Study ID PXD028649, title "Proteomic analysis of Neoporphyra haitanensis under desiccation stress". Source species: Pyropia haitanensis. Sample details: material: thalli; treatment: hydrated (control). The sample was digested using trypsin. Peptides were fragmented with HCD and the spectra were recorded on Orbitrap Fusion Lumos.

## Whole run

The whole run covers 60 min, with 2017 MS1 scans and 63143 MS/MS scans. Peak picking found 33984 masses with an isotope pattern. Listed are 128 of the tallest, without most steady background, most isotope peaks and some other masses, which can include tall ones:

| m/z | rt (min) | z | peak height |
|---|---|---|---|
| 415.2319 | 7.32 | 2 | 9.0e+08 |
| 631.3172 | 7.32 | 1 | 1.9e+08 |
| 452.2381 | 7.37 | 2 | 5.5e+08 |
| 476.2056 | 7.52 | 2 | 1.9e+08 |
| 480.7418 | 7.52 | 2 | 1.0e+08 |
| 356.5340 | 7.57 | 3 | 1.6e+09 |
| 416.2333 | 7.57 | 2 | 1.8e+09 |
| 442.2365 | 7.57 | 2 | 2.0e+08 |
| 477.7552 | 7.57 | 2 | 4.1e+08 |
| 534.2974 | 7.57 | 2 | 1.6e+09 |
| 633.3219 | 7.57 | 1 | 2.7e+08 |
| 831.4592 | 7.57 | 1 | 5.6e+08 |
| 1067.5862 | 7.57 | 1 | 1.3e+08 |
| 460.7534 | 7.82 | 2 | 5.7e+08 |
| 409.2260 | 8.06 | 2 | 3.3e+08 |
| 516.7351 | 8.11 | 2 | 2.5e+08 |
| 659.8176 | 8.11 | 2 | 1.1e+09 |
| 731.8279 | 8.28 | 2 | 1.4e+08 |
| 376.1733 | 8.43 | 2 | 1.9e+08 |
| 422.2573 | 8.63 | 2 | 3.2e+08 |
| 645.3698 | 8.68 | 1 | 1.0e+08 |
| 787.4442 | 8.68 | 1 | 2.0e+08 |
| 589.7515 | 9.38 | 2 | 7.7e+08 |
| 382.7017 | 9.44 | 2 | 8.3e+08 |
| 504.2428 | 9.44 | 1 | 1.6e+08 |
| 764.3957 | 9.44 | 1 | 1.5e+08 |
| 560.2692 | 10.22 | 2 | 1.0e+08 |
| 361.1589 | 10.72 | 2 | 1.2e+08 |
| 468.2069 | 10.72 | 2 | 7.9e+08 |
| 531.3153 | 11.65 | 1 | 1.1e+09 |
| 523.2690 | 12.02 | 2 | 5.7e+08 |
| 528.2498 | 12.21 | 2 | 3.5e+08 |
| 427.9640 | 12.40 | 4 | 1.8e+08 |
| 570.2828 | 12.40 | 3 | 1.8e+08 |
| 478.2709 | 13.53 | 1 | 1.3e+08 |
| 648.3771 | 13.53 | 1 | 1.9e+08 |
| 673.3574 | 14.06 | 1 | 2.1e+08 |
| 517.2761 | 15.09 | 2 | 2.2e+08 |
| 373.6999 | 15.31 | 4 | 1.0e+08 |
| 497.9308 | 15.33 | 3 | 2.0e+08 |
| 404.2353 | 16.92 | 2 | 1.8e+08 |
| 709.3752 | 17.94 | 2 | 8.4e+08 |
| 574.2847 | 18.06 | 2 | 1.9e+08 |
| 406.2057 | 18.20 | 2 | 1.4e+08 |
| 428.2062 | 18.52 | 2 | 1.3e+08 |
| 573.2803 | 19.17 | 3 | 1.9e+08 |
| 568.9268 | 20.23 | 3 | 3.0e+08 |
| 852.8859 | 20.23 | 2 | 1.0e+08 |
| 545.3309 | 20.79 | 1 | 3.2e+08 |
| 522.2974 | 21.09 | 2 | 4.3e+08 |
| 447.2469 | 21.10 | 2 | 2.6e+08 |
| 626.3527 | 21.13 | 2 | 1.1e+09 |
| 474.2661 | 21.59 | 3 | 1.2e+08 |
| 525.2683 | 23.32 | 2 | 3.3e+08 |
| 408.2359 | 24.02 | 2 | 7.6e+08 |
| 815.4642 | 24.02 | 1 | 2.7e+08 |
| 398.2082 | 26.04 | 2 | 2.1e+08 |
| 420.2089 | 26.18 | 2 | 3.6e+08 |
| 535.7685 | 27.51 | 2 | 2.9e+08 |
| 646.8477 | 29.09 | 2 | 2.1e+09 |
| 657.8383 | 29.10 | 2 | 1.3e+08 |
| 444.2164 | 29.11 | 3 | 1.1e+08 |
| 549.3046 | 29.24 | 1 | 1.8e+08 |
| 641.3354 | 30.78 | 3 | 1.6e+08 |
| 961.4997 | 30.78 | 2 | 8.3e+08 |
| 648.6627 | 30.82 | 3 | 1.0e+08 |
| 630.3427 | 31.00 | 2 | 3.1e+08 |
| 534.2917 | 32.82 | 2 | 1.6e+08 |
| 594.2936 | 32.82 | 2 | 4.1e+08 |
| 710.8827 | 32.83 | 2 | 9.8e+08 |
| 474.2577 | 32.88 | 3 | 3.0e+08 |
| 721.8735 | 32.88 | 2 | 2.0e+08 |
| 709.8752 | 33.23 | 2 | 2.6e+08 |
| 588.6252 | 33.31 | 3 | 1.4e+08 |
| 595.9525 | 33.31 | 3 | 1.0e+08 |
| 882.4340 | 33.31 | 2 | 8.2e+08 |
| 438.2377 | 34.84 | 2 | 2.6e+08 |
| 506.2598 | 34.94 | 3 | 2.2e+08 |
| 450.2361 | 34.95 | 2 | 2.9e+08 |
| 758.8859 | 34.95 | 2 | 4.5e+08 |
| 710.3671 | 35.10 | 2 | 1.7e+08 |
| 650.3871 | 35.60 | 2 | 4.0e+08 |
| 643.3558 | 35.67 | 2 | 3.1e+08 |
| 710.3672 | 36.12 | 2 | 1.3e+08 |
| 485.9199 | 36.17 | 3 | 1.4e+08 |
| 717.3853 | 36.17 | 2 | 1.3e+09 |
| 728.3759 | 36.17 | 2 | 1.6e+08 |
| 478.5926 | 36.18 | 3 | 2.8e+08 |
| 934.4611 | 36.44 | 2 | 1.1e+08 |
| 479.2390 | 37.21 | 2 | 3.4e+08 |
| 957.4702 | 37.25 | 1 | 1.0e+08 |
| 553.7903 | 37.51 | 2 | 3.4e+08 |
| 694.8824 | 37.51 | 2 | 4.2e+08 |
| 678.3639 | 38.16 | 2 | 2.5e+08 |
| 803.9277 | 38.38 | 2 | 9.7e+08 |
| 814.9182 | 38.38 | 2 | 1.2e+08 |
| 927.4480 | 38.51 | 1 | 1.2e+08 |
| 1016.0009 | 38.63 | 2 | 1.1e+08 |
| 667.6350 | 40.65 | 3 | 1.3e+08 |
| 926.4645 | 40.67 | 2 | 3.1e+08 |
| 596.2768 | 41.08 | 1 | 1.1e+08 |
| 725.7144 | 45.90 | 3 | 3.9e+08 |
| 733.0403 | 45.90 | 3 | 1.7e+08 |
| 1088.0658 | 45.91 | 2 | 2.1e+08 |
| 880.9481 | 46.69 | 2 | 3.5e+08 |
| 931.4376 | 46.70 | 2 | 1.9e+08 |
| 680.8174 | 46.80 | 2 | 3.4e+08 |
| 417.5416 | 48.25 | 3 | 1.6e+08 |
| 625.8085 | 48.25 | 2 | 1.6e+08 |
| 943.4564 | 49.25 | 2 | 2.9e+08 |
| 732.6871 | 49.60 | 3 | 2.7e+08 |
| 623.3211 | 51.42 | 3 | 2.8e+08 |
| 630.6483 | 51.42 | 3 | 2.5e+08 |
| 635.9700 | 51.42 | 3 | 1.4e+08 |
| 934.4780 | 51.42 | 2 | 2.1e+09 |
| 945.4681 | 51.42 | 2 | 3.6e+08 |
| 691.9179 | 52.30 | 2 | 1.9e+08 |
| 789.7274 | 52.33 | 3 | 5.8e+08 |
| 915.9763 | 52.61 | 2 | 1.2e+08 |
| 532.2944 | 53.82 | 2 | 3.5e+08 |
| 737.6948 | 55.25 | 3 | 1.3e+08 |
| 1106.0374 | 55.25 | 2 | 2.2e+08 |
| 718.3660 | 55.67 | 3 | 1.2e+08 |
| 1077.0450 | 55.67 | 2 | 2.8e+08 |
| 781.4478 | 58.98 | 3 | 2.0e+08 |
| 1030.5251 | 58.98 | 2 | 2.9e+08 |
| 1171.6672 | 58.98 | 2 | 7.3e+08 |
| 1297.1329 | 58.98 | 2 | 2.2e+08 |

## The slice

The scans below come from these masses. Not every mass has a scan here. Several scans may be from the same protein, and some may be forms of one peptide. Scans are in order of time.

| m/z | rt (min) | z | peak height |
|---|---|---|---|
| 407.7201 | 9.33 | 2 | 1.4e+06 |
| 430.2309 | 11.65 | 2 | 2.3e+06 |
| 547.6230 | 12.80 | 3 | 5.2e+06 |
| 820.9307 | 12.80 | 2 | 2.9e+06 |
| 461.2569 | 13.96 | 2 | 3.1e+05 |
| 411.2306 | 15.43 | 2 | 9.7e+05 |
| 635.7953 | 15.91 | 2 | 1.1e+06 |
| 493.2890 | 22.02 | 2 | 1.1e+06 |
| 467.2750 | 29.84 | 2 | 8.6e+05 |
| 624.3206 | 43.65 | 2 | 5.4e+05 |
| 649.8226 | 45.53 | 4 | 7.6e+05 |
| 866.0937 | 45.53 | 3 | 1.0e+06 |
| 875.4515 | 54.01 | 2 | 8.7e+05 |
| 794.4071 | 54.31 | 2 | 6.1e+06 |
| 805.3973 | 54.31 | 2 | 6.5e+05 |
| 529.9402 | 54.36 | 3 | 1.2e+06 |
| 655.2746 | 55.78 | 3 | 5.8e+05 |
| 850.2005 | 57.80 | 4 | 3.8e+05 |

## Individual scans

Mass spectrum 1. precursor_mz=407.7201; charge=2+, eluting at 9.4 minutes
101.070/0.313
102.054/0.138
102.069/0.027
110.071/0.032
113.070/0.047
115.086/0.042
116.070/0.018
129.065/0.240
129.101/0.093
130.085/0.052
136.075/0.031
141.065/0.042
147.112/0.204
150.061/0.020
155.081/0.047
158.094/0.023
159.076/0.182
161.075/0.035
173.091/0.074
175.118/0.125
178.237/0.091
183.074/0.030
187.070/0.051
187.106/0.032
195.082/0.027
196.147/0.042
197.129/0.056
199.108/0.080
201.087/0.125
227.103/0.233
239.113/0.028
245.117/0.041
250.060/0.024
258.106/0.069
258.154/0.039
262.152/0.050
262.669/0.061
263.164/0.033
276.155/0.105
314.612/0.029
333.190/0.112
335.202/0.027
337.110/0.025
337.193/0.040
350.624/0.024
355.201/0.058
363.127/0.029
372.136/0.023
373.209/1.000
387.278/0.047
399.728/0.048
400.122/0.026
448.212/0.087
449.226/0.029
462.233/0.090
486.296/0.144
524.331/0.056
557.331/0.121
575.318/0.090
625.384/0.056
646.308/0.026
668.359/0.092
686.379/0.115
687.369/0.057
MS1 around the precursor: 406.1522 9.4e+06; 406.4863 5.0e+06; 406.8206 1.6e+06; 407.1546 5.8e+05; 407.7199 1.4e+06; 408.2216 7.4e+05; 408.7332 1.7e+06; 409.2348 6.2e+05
Candidate: GAEALPEK [99%]
Protein: Heat shock protein 22 (HSP22, A0A096ZSN4, Pyropia haitanensis)
Fragment matches:
ion	m/z
a2	101.070
immonium E	102.054
b2	129.065
y1-H2O	129.101
y1-NH3	130.085
y1	147.112
AE-CO internal	173.091
PE-CO internal	199.108
AE internal	201.087
PE internal	227.103
b3	258.106
y2	276.155
y3-H2O	355.201
y3	373.209
y4	486.296
y5	557.331
y6-H2O	668.359
y6	686.379

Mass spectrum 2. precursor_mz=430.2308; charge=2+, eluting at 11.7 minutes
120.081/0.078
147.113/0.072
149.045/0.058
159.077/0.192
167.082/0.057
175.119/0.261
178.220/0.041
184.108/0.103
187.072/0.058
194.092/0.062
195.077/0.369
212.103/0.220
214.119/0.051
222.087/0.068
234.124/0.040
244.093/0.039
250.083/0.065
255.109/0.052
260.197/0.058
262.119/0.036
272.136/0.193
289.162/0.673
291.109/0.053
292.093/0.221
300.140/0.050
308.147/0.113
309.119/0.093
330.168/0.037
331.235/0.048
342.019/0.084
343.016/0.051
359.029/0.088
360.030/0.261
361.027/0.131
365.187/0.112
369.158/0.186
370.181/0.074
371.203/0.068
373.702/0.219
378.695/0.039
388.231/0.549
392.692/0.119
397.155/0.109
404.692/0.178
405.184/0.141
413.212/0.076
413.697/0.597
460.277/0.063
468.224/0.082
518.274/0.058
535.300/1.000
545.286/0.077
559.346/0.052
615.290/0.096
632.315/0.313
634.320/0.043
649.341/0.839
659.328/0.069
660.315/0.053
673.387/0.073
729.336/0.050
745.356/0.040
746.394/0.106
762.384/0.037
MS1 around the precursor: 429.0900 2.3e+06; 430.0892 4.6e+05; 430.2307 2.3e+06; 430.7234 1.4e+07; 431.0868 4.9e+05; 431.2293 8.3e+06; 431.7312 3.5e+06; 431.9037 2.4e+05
Candidate: DANVEAIK [90%]
Protein: Heat shock protein 22 (HSP22, A0A096ZSN4, Pyropia haitanensis)
Fragment matches:
ion	m/z
y1	147.113
a2	159.077
b2	187.072
y2	260.197
y3	331.235
y4	460.277
y5	559.346
y6	673.387
Looks chimeric with: NPNFVNR (2+), giving y1 175.119, b2 212.103, y2 289.162, y3 388.231, y4 535.300, y5 649.341, y6 746.394

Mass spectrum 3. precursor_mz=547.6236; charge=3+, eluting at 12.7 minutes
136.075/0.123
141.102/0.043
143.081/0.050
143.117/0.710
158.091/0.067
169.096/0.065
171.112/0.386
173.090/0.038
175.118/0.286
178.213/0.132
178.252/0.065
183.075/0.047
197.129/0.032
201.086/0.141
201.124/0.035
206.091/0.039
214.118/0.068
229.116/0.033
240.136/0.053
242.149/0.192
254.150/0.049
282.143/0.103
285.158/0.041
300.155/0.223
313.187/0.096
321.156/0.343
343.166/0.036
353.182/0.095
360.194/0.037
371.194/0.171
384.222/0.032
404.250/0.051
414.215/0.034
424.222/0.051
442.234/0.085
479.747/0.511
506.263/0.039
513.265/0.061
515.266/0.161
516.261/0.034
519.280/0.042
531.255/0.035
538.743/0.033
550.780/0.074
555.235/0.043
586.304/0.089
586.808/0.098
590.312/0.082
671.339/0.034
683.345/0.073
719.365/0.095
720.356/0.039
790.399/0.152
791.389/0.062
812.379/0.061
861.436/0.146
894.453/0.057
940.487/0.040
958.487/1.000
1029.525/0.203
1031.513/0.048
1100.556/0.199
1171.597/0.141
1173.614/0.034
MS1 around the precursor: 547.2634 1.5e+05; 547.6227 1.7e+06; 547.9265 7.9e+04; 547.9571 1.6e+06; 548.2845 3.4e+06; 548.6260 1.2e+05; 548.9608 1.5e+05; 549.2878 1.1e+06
Candidate: GLEAPVGGPETASGQLR picked at isotope +2 [90%]
Protein: Uncharacterized protein (I4F81_003185, A0ACC3BSN5, Pyropia yezoensis)
Fragment matches:
ion	m/z
AP-CO internal	141.102
a2	143.117
y1-NH3	158.091
AP internal	169.096
b2	171.112
TA internal	173.090
y1	175.118
EA-H2O internal	183.075
PV internal	197.129
EA internal	201.086
VGG internal	214.118
QL internal	242.149
PVG internal	254.150
b3-H2O	282.143
b3	300.155
b4-H2O	353.182
b4	371.194
y9++	479.747
y12++	586.304
y12++ isotope	586.808
y8	861.436
y9-H2O	940.487
y9	958.487
y12	1171.597

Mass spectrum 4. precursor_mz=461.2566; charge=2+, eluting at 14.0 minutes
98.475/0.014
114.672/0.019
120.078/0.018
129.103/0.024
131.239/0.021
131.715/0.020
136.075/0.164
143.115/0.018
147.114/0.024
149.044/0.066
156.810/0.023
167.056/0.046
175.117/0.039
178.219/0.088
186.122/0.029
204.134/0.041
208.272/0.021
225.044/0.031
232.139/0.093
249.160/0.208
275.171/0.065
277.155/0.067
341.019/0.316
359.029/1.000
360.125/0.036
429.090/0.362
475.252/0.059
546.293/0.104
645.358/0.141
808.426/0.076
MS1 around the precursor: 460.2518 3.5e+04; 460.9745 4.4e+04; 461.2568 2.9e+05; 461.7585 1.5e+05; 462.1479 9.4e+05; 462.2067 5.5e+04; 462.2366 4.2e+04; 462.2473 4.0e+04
Candidate: LYVAAEAGK [99%]
Protein: Uncharacterized protein (I4F81_001349, A0ACC3BM97, Pyropia yezoensis)
Fragment matches:
ion	m/z
y1-H2O	129.103
immonium Y	136.075
y1	147.114
y2-H2O	186.122
y2	204.134
a2	249.160
y3	275.171
b2	277.155
y5	475.252
y6	546.293
y7	645.358
y8	808.426

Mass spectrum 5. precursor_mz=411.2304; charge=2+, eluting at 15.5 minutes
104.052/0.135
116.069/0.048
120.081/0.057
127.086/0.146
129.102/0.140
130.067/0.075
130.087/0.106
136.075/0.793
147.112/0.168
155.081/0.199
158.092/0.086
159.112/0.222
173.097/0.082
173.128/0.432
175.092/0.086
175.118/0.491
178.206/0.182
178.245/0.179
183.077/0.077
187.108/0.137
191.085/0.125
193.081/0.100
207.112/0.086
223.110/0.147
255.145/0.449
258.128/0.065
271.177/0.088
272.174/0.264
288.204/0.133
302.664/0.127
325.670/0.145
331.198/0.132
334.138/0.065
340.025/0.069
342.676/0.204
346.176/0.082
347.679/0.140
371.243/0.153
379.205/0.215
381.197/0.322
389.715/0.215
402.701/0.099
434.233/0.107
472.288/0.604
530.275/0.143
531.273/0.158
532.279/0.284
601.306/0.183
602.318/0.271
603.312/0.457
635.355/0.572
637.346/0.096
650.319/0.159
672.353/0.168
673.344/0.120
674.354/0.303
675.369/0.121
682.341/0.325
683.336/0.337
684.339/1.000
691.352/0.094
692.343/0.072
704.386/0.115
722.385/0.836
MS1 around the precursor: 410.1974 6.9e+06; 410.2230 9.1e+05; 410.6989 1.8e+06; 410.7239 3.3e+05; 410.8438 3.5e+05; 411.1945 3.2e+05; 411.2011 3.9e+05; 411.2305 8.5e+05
Candidate: VSYTVPR [99%]
Protein: Uncharacterized protein (I4F81_005232, A0ACC3BXK9, Pyropia yezoensis)
Fragment matches:
ion	m/z
immonium Y	136.075
y1-NH3	158.092
a2	159.112
y1	175.118
b2	187.108
y2-NH3	255.145
y2	272.174
y3	371.243
y4	472.288
b5-H2O	532.279
y5	635.355
y6-H2O	704.386
y6	722.385

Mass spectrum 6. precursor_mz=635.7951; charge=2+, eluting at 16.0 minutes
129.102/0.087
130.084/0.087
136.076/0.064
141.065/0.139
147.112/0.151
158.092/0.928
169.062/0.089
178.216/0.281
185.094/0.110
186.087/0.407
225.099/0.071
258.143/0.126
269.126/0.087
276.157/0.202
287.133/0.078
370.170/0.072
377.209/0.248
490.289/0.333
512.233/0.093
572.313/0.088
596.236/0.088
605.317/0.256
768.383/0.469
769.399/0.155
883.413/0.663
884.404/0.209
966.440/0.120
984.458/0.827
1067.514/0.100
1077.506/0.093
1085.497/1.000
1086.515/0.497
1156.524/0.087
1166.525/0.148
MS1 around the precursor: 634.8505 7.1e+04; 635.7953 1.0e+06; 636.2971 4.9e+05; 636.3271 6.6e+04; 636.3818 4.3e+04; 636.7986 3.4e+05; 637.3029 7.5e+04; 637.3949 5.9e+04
Candidate: NATTDYDLTEK [99%]
Protein: Uncharacterized protein (I4F81_005232, A0ACC3BXK9, Pyropia yezoensis)
Fragment matches:
ion	m/z
y1-H2O	129.102
y1-NH3	130.084
immonium Y	136.076
y1	147.112
a2	158.092
b2-NH3	169.062
b2	186.087
y2-H2O	258.143
b3-H2O	269.126
y2	276.157
b3	287.133
b4-H2O	370.170
y3	377.209
y4	490.289
y5	605.317
y6	768.383
y7	883.413
y8-H2O	966.440
y8	984.458
y9	1085.497
y10	1156.524

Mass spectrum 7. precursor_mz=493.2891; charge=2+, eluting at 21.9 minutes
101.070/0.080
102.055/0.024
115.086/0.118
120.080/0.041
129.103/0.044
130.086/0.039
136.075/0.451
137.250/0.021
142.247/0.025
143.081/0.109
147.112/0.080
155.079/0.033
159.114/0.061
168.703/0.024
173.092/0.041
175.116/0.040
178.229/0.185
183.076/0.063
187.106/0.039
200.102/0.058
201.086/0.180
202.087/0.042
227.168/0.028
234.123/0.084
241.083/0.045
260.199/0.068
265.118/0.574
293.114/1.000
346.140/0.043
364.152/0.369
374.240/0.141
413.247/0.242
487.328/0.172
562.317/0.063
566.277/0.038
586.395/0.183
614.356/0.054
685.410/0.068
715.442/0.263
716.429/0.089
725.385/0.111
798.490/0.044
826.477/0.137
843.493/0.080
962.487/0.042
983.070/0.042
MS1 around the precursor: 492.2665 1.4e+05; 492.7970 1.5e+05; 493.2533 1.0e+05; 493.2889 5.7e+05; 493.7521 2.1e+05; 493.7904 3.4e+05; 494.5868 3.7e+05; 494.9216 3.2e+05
Candidate: AAQEVINLK [99%]
Protein: Uncharacterized protein (I4F81_005232, A0ACC3BXK9, Pyropia yezoensis)
Fragment matches:
ion	m/z
immonium Q	101.070
immonium E	102.055
a2	115.086
y1-H2O	129.103
y1-NH3	130.086
b2	143.081
y1	147.112
y2	260.199
y3	374.240
y7-H2O++	413.247
y4	487.328
y5	586.395
y6	715.442
y7-NH3	826.477
y7	843.493

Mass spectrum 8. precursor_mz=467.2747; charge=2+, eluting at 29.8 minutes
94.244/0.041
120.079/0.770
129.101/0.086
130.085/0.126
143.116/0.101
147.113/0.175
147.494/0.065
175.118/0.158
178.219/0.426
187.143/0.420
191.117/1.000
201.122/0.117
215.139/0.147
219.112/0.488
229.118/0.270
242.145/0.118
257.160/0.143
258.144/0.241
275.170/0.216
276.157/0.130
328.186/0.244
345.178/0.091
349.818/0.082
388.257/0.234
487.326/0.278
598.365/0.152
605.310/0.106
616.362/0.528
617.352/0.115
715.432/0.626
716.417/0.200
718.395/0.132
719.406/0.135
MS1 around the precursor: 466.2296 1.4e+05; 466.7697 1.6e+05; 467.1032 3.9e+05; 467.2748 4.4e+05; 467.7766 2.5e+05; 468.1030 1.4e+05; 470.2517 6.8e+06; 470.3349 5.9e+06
Candidate: AFVEVLQK [98%]
Protein: Uncharacterized protein (I4F81_008956, A0ACC3C8C5, Pyropia yezoensis)
Fragment matches:
ion	m/z
immonium F	120.079
y1-H2O	129.101
y1-NH3	130.085
y1	147.113
a2	191.117
VE-CO internal	201.122
b2	219.112
VE internal	229.118
y2-H2O	257.160
y2-NH3	258.144
y2	275.170
VEV internal	328.186
y3	388.257
y4	487.326
y5	616.362
y6	715.432

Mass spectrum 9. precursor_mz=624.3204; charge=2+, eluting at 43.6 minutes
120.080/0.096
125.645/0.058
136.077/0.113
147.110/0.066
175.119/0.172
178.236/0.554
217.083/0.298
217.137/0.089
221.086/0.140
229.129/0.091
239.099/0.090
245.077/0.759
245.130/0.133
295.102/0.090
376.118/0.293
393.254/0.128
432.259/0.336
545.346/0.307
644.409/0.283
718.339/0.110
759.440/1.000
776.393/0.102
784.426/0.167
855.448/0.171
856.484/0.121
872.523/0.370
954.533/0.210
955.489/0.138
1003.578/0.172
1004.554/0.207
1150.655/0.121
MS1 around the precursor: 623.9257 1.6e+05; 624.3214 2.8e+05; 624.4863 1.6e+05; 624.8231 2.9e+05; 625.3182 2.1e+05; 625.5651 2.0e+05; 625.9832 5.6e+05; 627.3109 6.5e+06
Candidate: DEMIDVIGVTR [99%]
Protein: Uncharacterized protein (I4F81_005232, A0ACC3BXK9, Pyropia yezoensis)
Fragment matches:
ion	m/z
y1	175.119
a2	217.083
b2	245.077
b3	376.118
y4	432.259
y5	545.346
y6	644.409
y7	759.440
y8	872.523
y9	1003.578

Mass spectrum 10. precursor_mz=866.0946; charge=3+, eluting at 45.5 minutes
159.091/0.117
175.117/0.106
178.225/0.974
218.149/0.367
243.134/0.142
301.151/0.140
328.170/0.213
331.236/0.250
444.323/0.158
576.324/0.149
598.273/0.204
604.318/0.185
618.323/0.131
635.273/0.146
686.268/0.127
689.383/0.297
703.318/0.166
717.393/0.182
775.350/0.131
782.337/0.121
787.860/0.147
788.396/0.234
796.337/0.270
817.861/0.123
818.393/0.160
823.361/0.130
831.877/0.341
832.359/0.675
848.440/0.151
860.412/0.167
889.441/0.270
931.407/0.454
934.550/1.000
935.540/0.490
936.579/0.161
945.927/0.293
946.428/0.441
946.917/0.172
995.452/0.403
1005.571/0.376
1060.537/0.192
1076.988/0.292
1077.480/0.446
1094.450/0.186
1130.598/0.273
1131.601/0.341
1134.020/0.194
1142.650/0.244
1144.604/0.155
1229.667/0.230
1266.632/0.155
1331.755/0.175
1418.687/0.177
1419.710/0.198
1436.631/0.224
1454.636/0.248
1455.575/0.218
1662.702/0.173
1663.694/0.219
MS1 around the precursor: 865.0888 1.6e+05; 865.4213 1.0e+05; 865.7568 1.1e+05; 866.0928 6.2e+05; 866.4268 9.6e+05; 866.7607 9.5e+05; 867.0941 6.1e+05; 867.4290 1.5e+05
Candidate: KGDGTEDEVYTASTHAPMVYLLAK [90%]
Protein: Lipoxygenase (lox, J7JU42, Pyropia haitanensis)
Fragment matches:
ion	m/z
y2	218.149
b3	301.151
PMV internal	328.170
y3	331.236
y4	444.323
b11++	598.273
PMVYL internal	604.318
b7-NH3	686.268
b15++	796.337
b16-NH3++	823.361
b16++	831.877
parent-NH3+++	860.412
b9	931.407
y8	934.550
b18++	945.927
b18++ isotope	946.428
b19++	995.452
y9	1005.571
y19-H2O++	1060.537
b20++	1076.988
b20++ isotope	1077.480
b10	1094.450
y10	1142.650
b14-H2O	1436.631
b14	1454.636
b16	1662.702
b16 isotope	1663.694

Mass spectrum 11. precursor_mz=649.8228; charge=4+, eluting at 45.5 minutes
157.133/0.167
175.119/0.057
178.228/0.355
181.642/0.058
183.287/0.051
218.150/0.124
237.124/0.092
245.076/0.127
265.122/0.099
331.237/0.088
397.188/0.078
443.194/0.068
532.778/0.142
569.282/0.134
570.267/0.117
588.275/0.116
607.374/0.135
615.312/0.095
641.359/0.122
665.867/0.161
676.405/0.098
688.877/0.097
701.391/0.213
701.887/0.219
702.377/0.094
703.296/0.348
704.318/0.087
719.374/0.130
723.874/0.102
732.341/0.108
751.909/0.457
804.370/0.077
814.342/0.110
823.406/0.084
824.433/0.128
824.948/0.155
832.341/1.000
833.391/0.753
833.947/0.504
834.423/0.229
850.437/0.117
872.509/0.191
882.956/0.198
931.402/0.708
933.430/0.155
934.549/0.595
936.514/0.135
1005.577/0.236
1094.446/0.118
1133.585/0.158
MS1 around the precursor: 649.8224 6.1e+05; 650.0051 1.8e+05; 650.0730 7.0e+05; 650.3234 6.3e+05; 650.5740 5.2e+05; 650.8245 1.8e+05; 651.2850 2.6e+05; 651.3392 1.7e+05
The same neutral mass as scan 10, at another charge and at about the same time. The peaks in common include that scan's b9, b10, y2, y3, y8 and y9.
Candidate: KGDGTEDEVYTASTHAPMVYLLAK [99%]
Protein: Lipoxygenase (lox, J7JU42, Pyropia haitanensis)
Fragment matches:
ion	m/z
y2	218.150
YT-CO internal	237.124
ED internal	245.076
YT internal	265.122
y3	331.237
ASTH internal	397.188
b6	588.275
y5	607.374
y12++	665.867
y13++	701.391
y13++ isotope	701.887
b7	703.296
y14++	751.909
b8-H2O	814.342
y23+++	823.406
y15-H2O++	824.433
b8	832.341
y16++	882.956
b9	931.402
y8	934.549
y9	1005.577
b10	1094.446

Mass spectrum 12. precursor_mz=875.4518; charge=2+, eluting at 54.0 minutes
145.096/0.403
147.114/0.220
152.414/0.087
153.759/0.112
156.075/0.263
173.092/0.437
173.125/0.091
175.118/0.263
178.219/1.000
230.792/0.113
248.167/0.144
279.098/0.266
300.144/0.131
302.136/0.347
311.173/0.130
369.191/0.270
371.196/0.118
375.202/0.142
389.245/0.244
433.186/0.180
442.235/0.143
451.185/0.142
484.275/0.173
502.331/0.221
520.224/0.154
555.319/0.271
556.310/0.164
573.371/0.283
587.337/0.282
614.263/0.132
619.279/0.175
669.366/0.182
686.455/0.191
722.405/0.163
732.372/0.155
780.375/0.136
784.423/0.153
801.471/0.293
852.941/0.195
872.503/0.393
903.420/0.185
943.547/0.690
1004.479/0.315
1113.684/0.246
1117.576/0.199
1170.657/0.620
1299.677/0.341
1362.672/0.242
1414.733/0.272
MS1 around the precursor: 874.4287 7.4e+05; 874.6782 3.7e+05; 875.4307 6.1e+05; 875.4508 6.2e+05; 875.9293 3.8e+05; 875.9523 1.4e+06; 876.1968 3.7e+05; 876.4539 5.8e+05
Candidate: TAYDEGGLAADIALIEK [99%]
Protein: Uncharacterized protein (I4F81_005232, A0ACC3BXK9, Pyropia yezoensis)
Fragment matches:
ion	m/z
a2	145.096
y1	147.114
b2	173.092
LAAD internal	371.196
y3	389.245
b4	451.185
y4	502.331
y5	573.371
y6	686.455
y7	801.471
y8	872.503
y9	943.547
y12	1170.657
y14	1414.733

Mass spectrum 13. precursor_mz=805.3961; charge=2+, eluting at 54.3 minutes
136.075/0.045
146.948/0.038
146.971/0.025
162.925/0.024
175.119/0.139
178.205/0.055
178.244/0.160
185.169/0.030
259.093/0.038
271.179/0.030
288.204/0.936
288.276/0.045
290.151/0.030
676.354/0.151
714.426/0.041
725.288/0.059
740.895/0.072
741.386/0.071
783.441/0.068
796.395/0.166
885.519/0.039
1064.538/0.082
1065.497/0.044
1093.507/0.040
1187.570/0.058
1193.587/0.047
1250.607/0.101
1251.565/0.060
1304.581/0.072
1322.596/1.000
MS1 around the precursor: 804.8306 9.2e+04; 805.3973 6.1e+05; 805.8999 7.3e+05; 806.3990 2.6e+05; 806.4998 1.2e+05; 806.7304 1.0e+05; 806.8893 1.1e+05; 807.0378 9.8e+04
Candidate: no reliable match

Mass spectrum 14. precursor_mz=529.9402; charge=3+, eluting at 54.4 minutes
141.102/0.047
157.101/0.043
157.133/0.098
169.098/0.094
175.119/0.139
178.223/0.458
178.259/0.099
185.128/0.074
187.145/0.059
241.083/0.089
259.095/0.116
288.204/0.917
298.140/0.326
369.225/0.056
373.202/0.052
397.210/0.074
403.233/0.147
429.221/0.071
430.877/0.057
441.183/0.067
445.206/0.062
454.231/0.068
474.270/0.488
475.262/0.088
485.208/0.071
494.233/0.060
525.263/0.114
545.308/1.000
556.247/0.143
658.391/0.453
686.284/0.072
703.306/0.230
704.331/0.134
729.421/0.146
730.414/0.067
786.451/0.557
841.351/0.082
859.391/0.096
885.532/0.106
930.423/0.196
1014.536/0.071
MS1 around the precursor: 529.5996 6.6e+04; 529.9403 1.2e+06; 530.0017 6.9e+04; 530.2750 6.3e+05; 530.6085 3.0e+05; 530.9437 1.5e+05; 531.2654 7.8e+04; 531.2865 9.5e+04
Candidate: EEFPAEVGALAADLR [99%]
Protein: Lipoxygenase (lox, J7JU42, Pyropia haitanensis)
Fragment matches:
ion	m/z
PA-CO internal	141.102
AL-CO internal	157.133
PA internal	169.098
y1	175.119
AL internal	185.128
b2-H2O	241.083
b2	259.095
y2	288.204
PAE internal	298.140
PAEV internal	397.210
y3	403.233
PAEVG internal	454.231
y4	474.270
b4-H2O	485.208
y5	545.308
b5-H2O	556.247
y6	658.391
b6	703.306
y7	729.421
y8	786.451
b8	859.391
y9	885.532
b9	930.423

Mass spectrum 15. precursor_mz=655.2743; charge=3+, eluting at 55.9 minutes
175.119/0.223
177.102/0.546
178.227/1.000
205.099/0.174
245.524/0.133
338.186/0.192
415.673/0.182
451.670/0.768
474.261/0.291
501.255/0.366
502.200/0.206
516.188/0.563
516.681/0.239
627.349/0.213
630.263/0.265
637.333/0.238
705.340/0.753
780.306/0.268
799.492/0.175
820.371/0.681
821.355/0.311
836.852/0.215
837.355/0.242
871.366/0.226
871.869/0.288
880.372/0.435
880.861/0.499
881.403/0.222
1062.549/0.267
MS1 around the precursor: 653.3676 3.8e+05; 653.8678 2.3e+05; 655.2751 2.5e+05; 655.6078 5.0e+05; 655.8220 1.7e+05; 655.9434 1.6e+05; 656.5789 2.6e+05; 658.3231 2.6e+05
Candidate: GFSLSGAEDELDGFYYR with a calcium ion in place of two protons (+37.947 Da) (unlocalised) [90%]
Protein: Lipoxygenase (lox, J7JU42, Pyropia haitanensis)
Fragment matches:
ion	m/z
y1	175.119
a2	177.102
b2	205.099
y2	338.186
y3	501.255
y5	705.340
y13++	780.306
y6	820.371
y14++	836.852
y14++ isotope	837.355
y15-H2O++	871.366
y15-NH3++	871.869
y15++	880.372

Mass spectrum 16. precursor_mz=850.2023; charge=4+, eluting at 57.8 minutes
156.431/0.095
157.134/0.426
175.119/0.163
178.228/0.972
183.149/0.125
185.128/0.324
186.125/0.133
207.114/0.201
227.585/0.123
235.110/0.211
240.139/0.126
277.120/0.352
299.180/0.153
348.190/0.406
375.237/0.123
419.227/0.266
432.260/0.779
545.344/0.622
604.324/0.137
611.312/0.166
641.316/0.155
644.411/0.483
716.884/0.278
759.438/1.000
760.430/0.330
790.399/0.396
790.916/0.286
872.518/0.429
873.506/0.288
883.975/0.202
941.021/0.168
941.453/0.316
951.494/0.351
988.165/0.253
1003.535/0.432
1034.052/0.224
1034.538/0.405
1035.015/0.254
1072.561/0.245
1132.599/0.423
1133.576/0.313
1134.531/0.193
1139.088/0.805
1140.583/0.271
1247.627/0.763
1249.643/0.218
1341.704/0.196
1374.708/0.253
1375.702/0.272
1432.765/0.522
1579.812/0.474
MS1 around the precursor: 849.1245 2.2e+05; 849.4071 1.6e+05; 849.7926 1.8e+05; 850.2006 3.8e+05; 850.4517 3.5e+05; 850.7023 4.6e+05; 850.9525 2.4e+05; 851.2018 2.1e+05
Against scan 9, the neutral mass is about 2150.15 Da heavier. The peaks in common include that scan's y1, y4, y5, y6, y7 and y8.
Candidate: LAYAQGLFEKPISVDSVFGKDEMIDVIGVTR [99%]
Protein: Uncharacterized protein (I4F81_005232, A0ACC3BXK9, Pyropia yezoensis)
Fragment matches:
ion	m/z
a2	157.134
y1	175.119
b2	185.128
FE internal	277.120
b3	348.190
y3	375.237
b4	419.227
y4	432.260
y5	545.344
y6	644.411
y13++	716.884
y7	759.438
y14++	790.399
y8	872.518
b19-NH3++	1003.535
y10	1132.599
b21++	1133.576
y21++	1139.088
y11	1247.627
y12	1375.702
y13	1432.765
y14	1579.812

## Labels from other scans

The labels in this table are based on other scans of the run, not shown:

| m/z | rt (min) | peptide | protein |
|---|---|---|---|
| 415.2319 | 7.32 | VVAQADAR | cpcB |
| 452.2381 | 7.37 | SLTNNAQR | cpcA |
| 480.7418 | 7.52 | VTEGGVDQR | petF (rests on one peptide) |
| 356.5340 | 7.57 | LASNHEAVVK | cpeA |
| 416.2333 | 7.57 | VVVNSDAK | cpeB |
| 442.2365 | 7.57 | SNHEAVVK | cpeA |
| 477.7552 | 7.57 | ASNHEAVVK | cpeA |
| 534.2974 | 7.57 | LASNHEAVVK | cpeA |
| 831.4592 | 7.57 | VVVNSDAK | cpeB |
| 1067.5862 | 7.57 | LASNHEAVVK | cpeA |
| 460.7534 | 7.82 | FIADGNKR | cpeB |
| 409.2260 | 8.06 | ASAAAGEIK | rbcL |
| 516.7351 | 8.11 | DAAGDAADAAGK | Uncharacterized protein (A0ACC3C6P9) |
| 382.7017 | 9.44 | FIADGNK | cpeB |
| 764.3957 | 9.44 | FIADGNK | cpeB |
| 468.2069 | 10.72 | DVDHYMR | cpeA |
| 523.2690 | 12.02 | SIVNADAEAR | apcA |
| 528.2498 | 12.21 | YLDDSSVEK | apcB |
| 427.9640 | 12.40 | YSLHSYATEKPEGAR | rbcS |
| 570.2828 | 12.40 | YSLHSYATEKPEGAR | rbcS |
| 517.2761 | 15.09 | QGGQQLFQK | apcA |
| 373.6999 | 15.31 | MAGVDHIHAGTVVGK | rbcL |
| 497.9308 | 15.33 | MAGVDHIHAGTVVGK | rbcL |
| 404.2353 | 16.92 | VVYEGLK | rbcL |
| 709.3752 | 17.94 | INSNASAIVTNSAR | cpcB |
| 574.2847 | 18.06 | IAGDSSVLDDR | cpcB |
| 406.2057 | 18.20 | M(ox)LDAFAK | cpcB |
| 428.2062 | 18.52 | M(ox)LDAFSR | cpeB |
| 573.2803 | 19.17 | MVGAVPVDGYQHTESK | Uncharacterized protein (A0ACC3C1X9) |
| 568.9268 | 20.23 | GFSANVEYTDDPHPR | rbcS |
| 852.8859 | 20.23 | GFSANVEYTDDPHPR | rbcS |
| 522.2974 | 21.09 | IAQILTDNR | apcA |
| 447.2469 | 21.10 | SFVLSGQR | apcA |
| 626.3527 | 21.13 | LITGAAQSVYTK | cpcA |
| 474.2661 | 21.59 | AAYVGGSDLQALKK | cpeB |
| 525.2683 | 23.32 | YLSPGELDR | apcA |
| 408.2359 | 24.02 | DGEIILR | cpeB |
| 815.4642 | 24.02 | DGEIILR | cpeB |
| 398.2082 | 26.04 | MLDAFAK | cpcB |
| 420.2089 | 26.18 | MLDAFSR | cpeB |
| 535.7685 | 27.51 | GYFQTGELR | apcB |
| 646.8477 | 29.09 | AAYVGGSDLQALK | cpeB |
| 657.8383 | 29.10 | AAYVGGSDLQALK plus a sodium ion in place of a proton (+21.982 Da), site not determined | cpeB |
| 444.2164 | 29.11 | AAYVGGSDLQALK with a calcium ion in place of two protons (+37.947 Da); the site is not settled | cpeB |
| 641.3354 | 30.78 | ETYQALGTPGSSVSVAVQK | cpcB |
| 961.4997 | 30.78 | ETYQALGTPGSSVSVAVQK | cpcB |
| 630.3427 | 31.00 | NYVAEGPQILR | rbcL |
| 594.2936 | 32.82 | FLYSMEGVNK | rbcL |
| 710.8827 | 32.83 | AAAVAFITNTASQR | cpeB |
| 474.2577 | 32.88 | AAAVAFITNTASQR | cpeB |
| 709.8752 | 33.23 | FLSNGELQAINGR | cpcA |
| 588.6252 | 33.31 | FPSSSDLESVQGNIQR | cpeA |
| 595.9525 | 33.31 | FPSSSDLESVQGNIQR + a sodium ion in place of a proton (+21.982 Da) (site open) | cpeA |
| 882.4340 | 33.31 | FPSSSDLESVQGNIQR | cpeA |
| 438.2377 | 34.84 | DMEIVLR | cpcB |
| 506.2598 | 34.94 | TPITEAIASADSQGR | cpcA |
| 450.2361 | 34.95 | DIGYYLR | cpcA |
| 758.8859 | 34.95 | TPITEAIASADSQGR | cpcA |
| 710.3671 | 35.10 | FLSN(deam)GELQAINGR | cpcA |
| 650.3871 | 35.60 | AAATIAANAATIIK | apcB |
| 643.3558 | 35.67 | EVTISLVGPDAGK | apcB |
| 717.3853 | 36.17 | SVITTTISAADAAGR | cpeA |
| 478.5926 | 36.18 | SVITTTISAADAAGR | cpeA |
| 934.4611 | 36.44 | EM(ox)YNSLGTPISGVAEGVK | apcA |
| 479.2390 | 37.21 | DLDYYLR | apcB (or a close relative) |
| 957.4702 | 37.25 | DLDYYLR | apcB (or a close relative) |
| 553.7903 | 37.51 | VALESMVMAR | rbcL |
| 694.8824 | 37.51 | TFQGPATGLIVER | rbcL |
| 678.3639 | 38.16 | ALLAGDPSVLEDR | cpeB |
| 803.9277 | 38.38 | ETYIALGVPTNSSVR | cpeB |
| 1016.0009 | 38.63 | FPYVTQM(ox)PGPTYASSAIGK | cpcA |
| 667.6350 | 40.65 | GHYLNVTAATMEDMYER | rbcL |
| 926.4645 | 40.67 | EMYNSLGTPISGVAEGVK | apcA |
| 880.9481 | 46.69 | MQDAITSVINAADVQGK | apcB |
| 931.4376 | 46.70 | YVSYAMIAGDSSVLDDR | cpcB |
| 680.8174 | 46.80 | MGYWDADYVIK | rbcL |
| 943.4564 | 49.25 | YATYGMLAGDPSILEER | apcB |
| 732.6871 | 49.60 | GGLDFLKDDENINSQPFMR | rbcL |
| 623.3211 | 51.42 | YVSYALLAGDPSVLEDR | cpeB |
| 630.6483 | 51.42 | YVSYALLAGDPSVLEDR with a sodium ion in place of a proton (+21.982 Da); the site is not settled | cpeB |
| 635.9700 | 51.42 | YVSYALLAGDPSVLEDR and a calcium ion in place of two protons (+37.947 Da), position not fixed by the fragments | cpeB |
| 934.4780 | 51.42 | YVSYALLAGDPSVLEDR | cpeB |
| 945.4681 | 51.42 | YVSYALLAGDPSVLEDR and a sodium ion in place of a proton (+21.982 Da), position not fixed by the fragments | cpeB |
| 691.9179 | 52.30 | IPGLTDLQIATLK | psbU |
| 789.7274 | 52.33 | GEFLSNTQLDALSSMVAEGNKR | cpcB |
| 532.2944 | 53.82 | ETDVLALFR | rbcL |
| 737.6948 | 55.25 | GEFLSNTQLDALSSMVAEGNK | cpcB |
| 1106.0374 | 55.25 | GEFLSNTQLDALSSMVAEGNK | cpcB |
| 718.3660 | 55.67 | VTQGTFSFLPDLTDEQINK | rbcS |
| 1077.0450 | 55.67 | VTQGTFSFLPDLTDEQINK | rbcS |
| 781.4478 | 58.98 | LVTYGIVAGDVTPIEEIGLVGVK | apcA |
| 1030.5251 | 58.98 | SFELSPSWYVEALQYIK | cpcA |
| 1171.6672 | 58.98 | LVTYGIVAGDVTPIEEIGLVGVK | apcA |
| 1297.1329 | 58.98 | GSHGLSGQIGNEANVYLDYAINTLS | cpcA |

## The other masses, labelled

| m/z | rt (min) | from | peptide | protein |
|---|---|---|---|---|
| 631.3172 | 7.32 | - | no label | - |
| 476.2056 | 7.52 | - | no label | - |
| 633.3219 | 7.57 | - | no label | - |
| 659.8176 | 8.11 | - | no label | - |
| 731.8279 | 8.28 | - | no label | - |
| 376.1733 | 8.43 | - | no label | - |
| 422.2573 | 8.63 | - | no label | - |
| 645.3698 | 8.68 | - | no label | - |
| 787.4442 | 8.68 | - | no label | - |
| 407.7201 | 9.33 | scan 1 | GAEALPEK | HSP22 |
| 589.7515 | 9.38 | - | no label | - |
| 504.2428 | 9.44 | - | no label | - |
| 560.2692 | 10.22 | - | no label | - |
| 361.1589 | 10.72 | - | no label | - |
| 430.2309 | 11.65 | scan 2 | DANVEAIK | HSP22 |
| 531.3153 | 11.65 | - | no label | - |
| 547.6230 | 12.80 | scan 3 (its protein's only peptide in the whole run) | GLEAPVGGPETASGQLR picked at isotope +2 | Uncharacterized protein (A0ACC3BSN5) (rests on one peptide) |
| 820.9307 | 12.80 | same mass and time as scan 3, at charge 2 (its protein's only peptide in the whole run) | GLEAPVGGPETASGQLR picked at isotope +2 | Uncharacterized protein (A0ACC3BSN5) (rests on one peptide) |
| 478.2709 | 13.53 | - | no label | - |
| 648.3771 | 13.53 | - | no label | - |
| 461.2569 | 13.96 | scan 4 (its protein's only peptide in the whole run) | LYVAAEAGK | Uncharacterized protein (A0ACC3BM97) (rests on one peptide) |
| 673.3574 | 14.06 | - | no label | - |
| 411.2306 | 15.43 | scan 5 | VSYTVPR | Uncharacterized protein (A0ACC3BXK9) |
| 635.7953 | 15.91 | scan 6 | NATTDYDLTEK | Uncharacterized protein (A0ACC3BXK9) |
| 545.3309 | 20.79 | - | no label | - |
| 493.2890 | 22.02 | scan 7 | AAQEVINLK | Uncharacterized protein (A0ACC3BXK9) |
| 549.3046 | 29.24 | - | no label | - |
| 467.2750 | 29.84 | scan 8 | AFVEVLQK | Uncharacterized protein (A0ACC3C8C5) |
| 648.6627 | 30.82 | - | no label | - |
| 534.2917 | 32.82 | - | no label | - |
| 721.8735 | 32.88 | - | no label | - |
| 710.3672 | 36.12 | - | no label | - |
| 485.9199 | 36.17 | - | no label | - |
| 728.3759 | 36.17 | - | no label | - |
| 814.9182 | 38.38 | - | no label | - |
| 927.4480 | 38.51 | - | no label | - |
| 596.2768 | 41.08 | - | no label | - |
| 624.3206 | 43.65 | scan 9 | DEMIDVIGVTR | Uncharacterized protein (A0ACC3BXK9) |
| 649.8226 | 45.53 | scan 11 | KGDGTEDEVYTASTHAPMVYLLAK | lox |
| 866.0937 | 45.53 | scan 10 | KGDGTEDEVYTASTHAPMVYLLAK | lox |
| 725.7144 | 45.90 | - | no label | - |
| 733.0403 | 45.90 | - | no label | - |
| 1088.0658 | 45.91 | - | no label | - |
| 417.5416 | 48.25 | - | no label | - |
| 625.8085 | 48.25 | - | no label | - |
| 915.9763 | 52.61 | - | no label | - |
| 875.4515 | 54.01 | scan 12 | TAYDEGGLAADIALIEK | Uncharacterized protein (A0ACC3BXK9) |
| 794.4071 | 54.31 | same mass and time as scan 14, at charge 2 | EEFPAEVGALAADLR | lox |
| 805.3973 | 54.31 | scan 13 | no label | - |
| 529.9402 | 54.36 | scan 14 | EEFPAEVGALAADLR | lox |
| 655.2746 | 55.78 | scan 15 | GFSLSGAEDELDGFYYR with a calcium ion in place of two protons (+37.947 Da) (unlocalised) | lox |
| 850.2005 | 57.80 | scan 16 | LAYAQGLFEKPISVDSVFGKDEMIDVIGVTR | Uncharacterized protein (A0ACC3BXK9) |

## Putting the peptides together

- Scans 1 and 2: 2 peptides of Heat shock protein 22 (HSP22, A0A096ZSN4, Pyropia haitanensis). These scans cover residues 129-136 and 152-159 of its 172 residues.
- Scans 5, 6, 7, 9, 12 and 16: 6 peptides of Uncharacterized protein (I4F81_005232, A0ACC3BXK9, Pyropia yezoensis). These scans cover residues 136-152, 191-221, 259-265, 292-302 and 348-356 of its 402 residues.
- Scans 10, 11, 14 and 15: 3 peptides of Lipoxygenase (lox, J7JU42, Pyropia haitanensis). These scans cover residues 544-567, 675-691 and 849-863 of its 898 residues.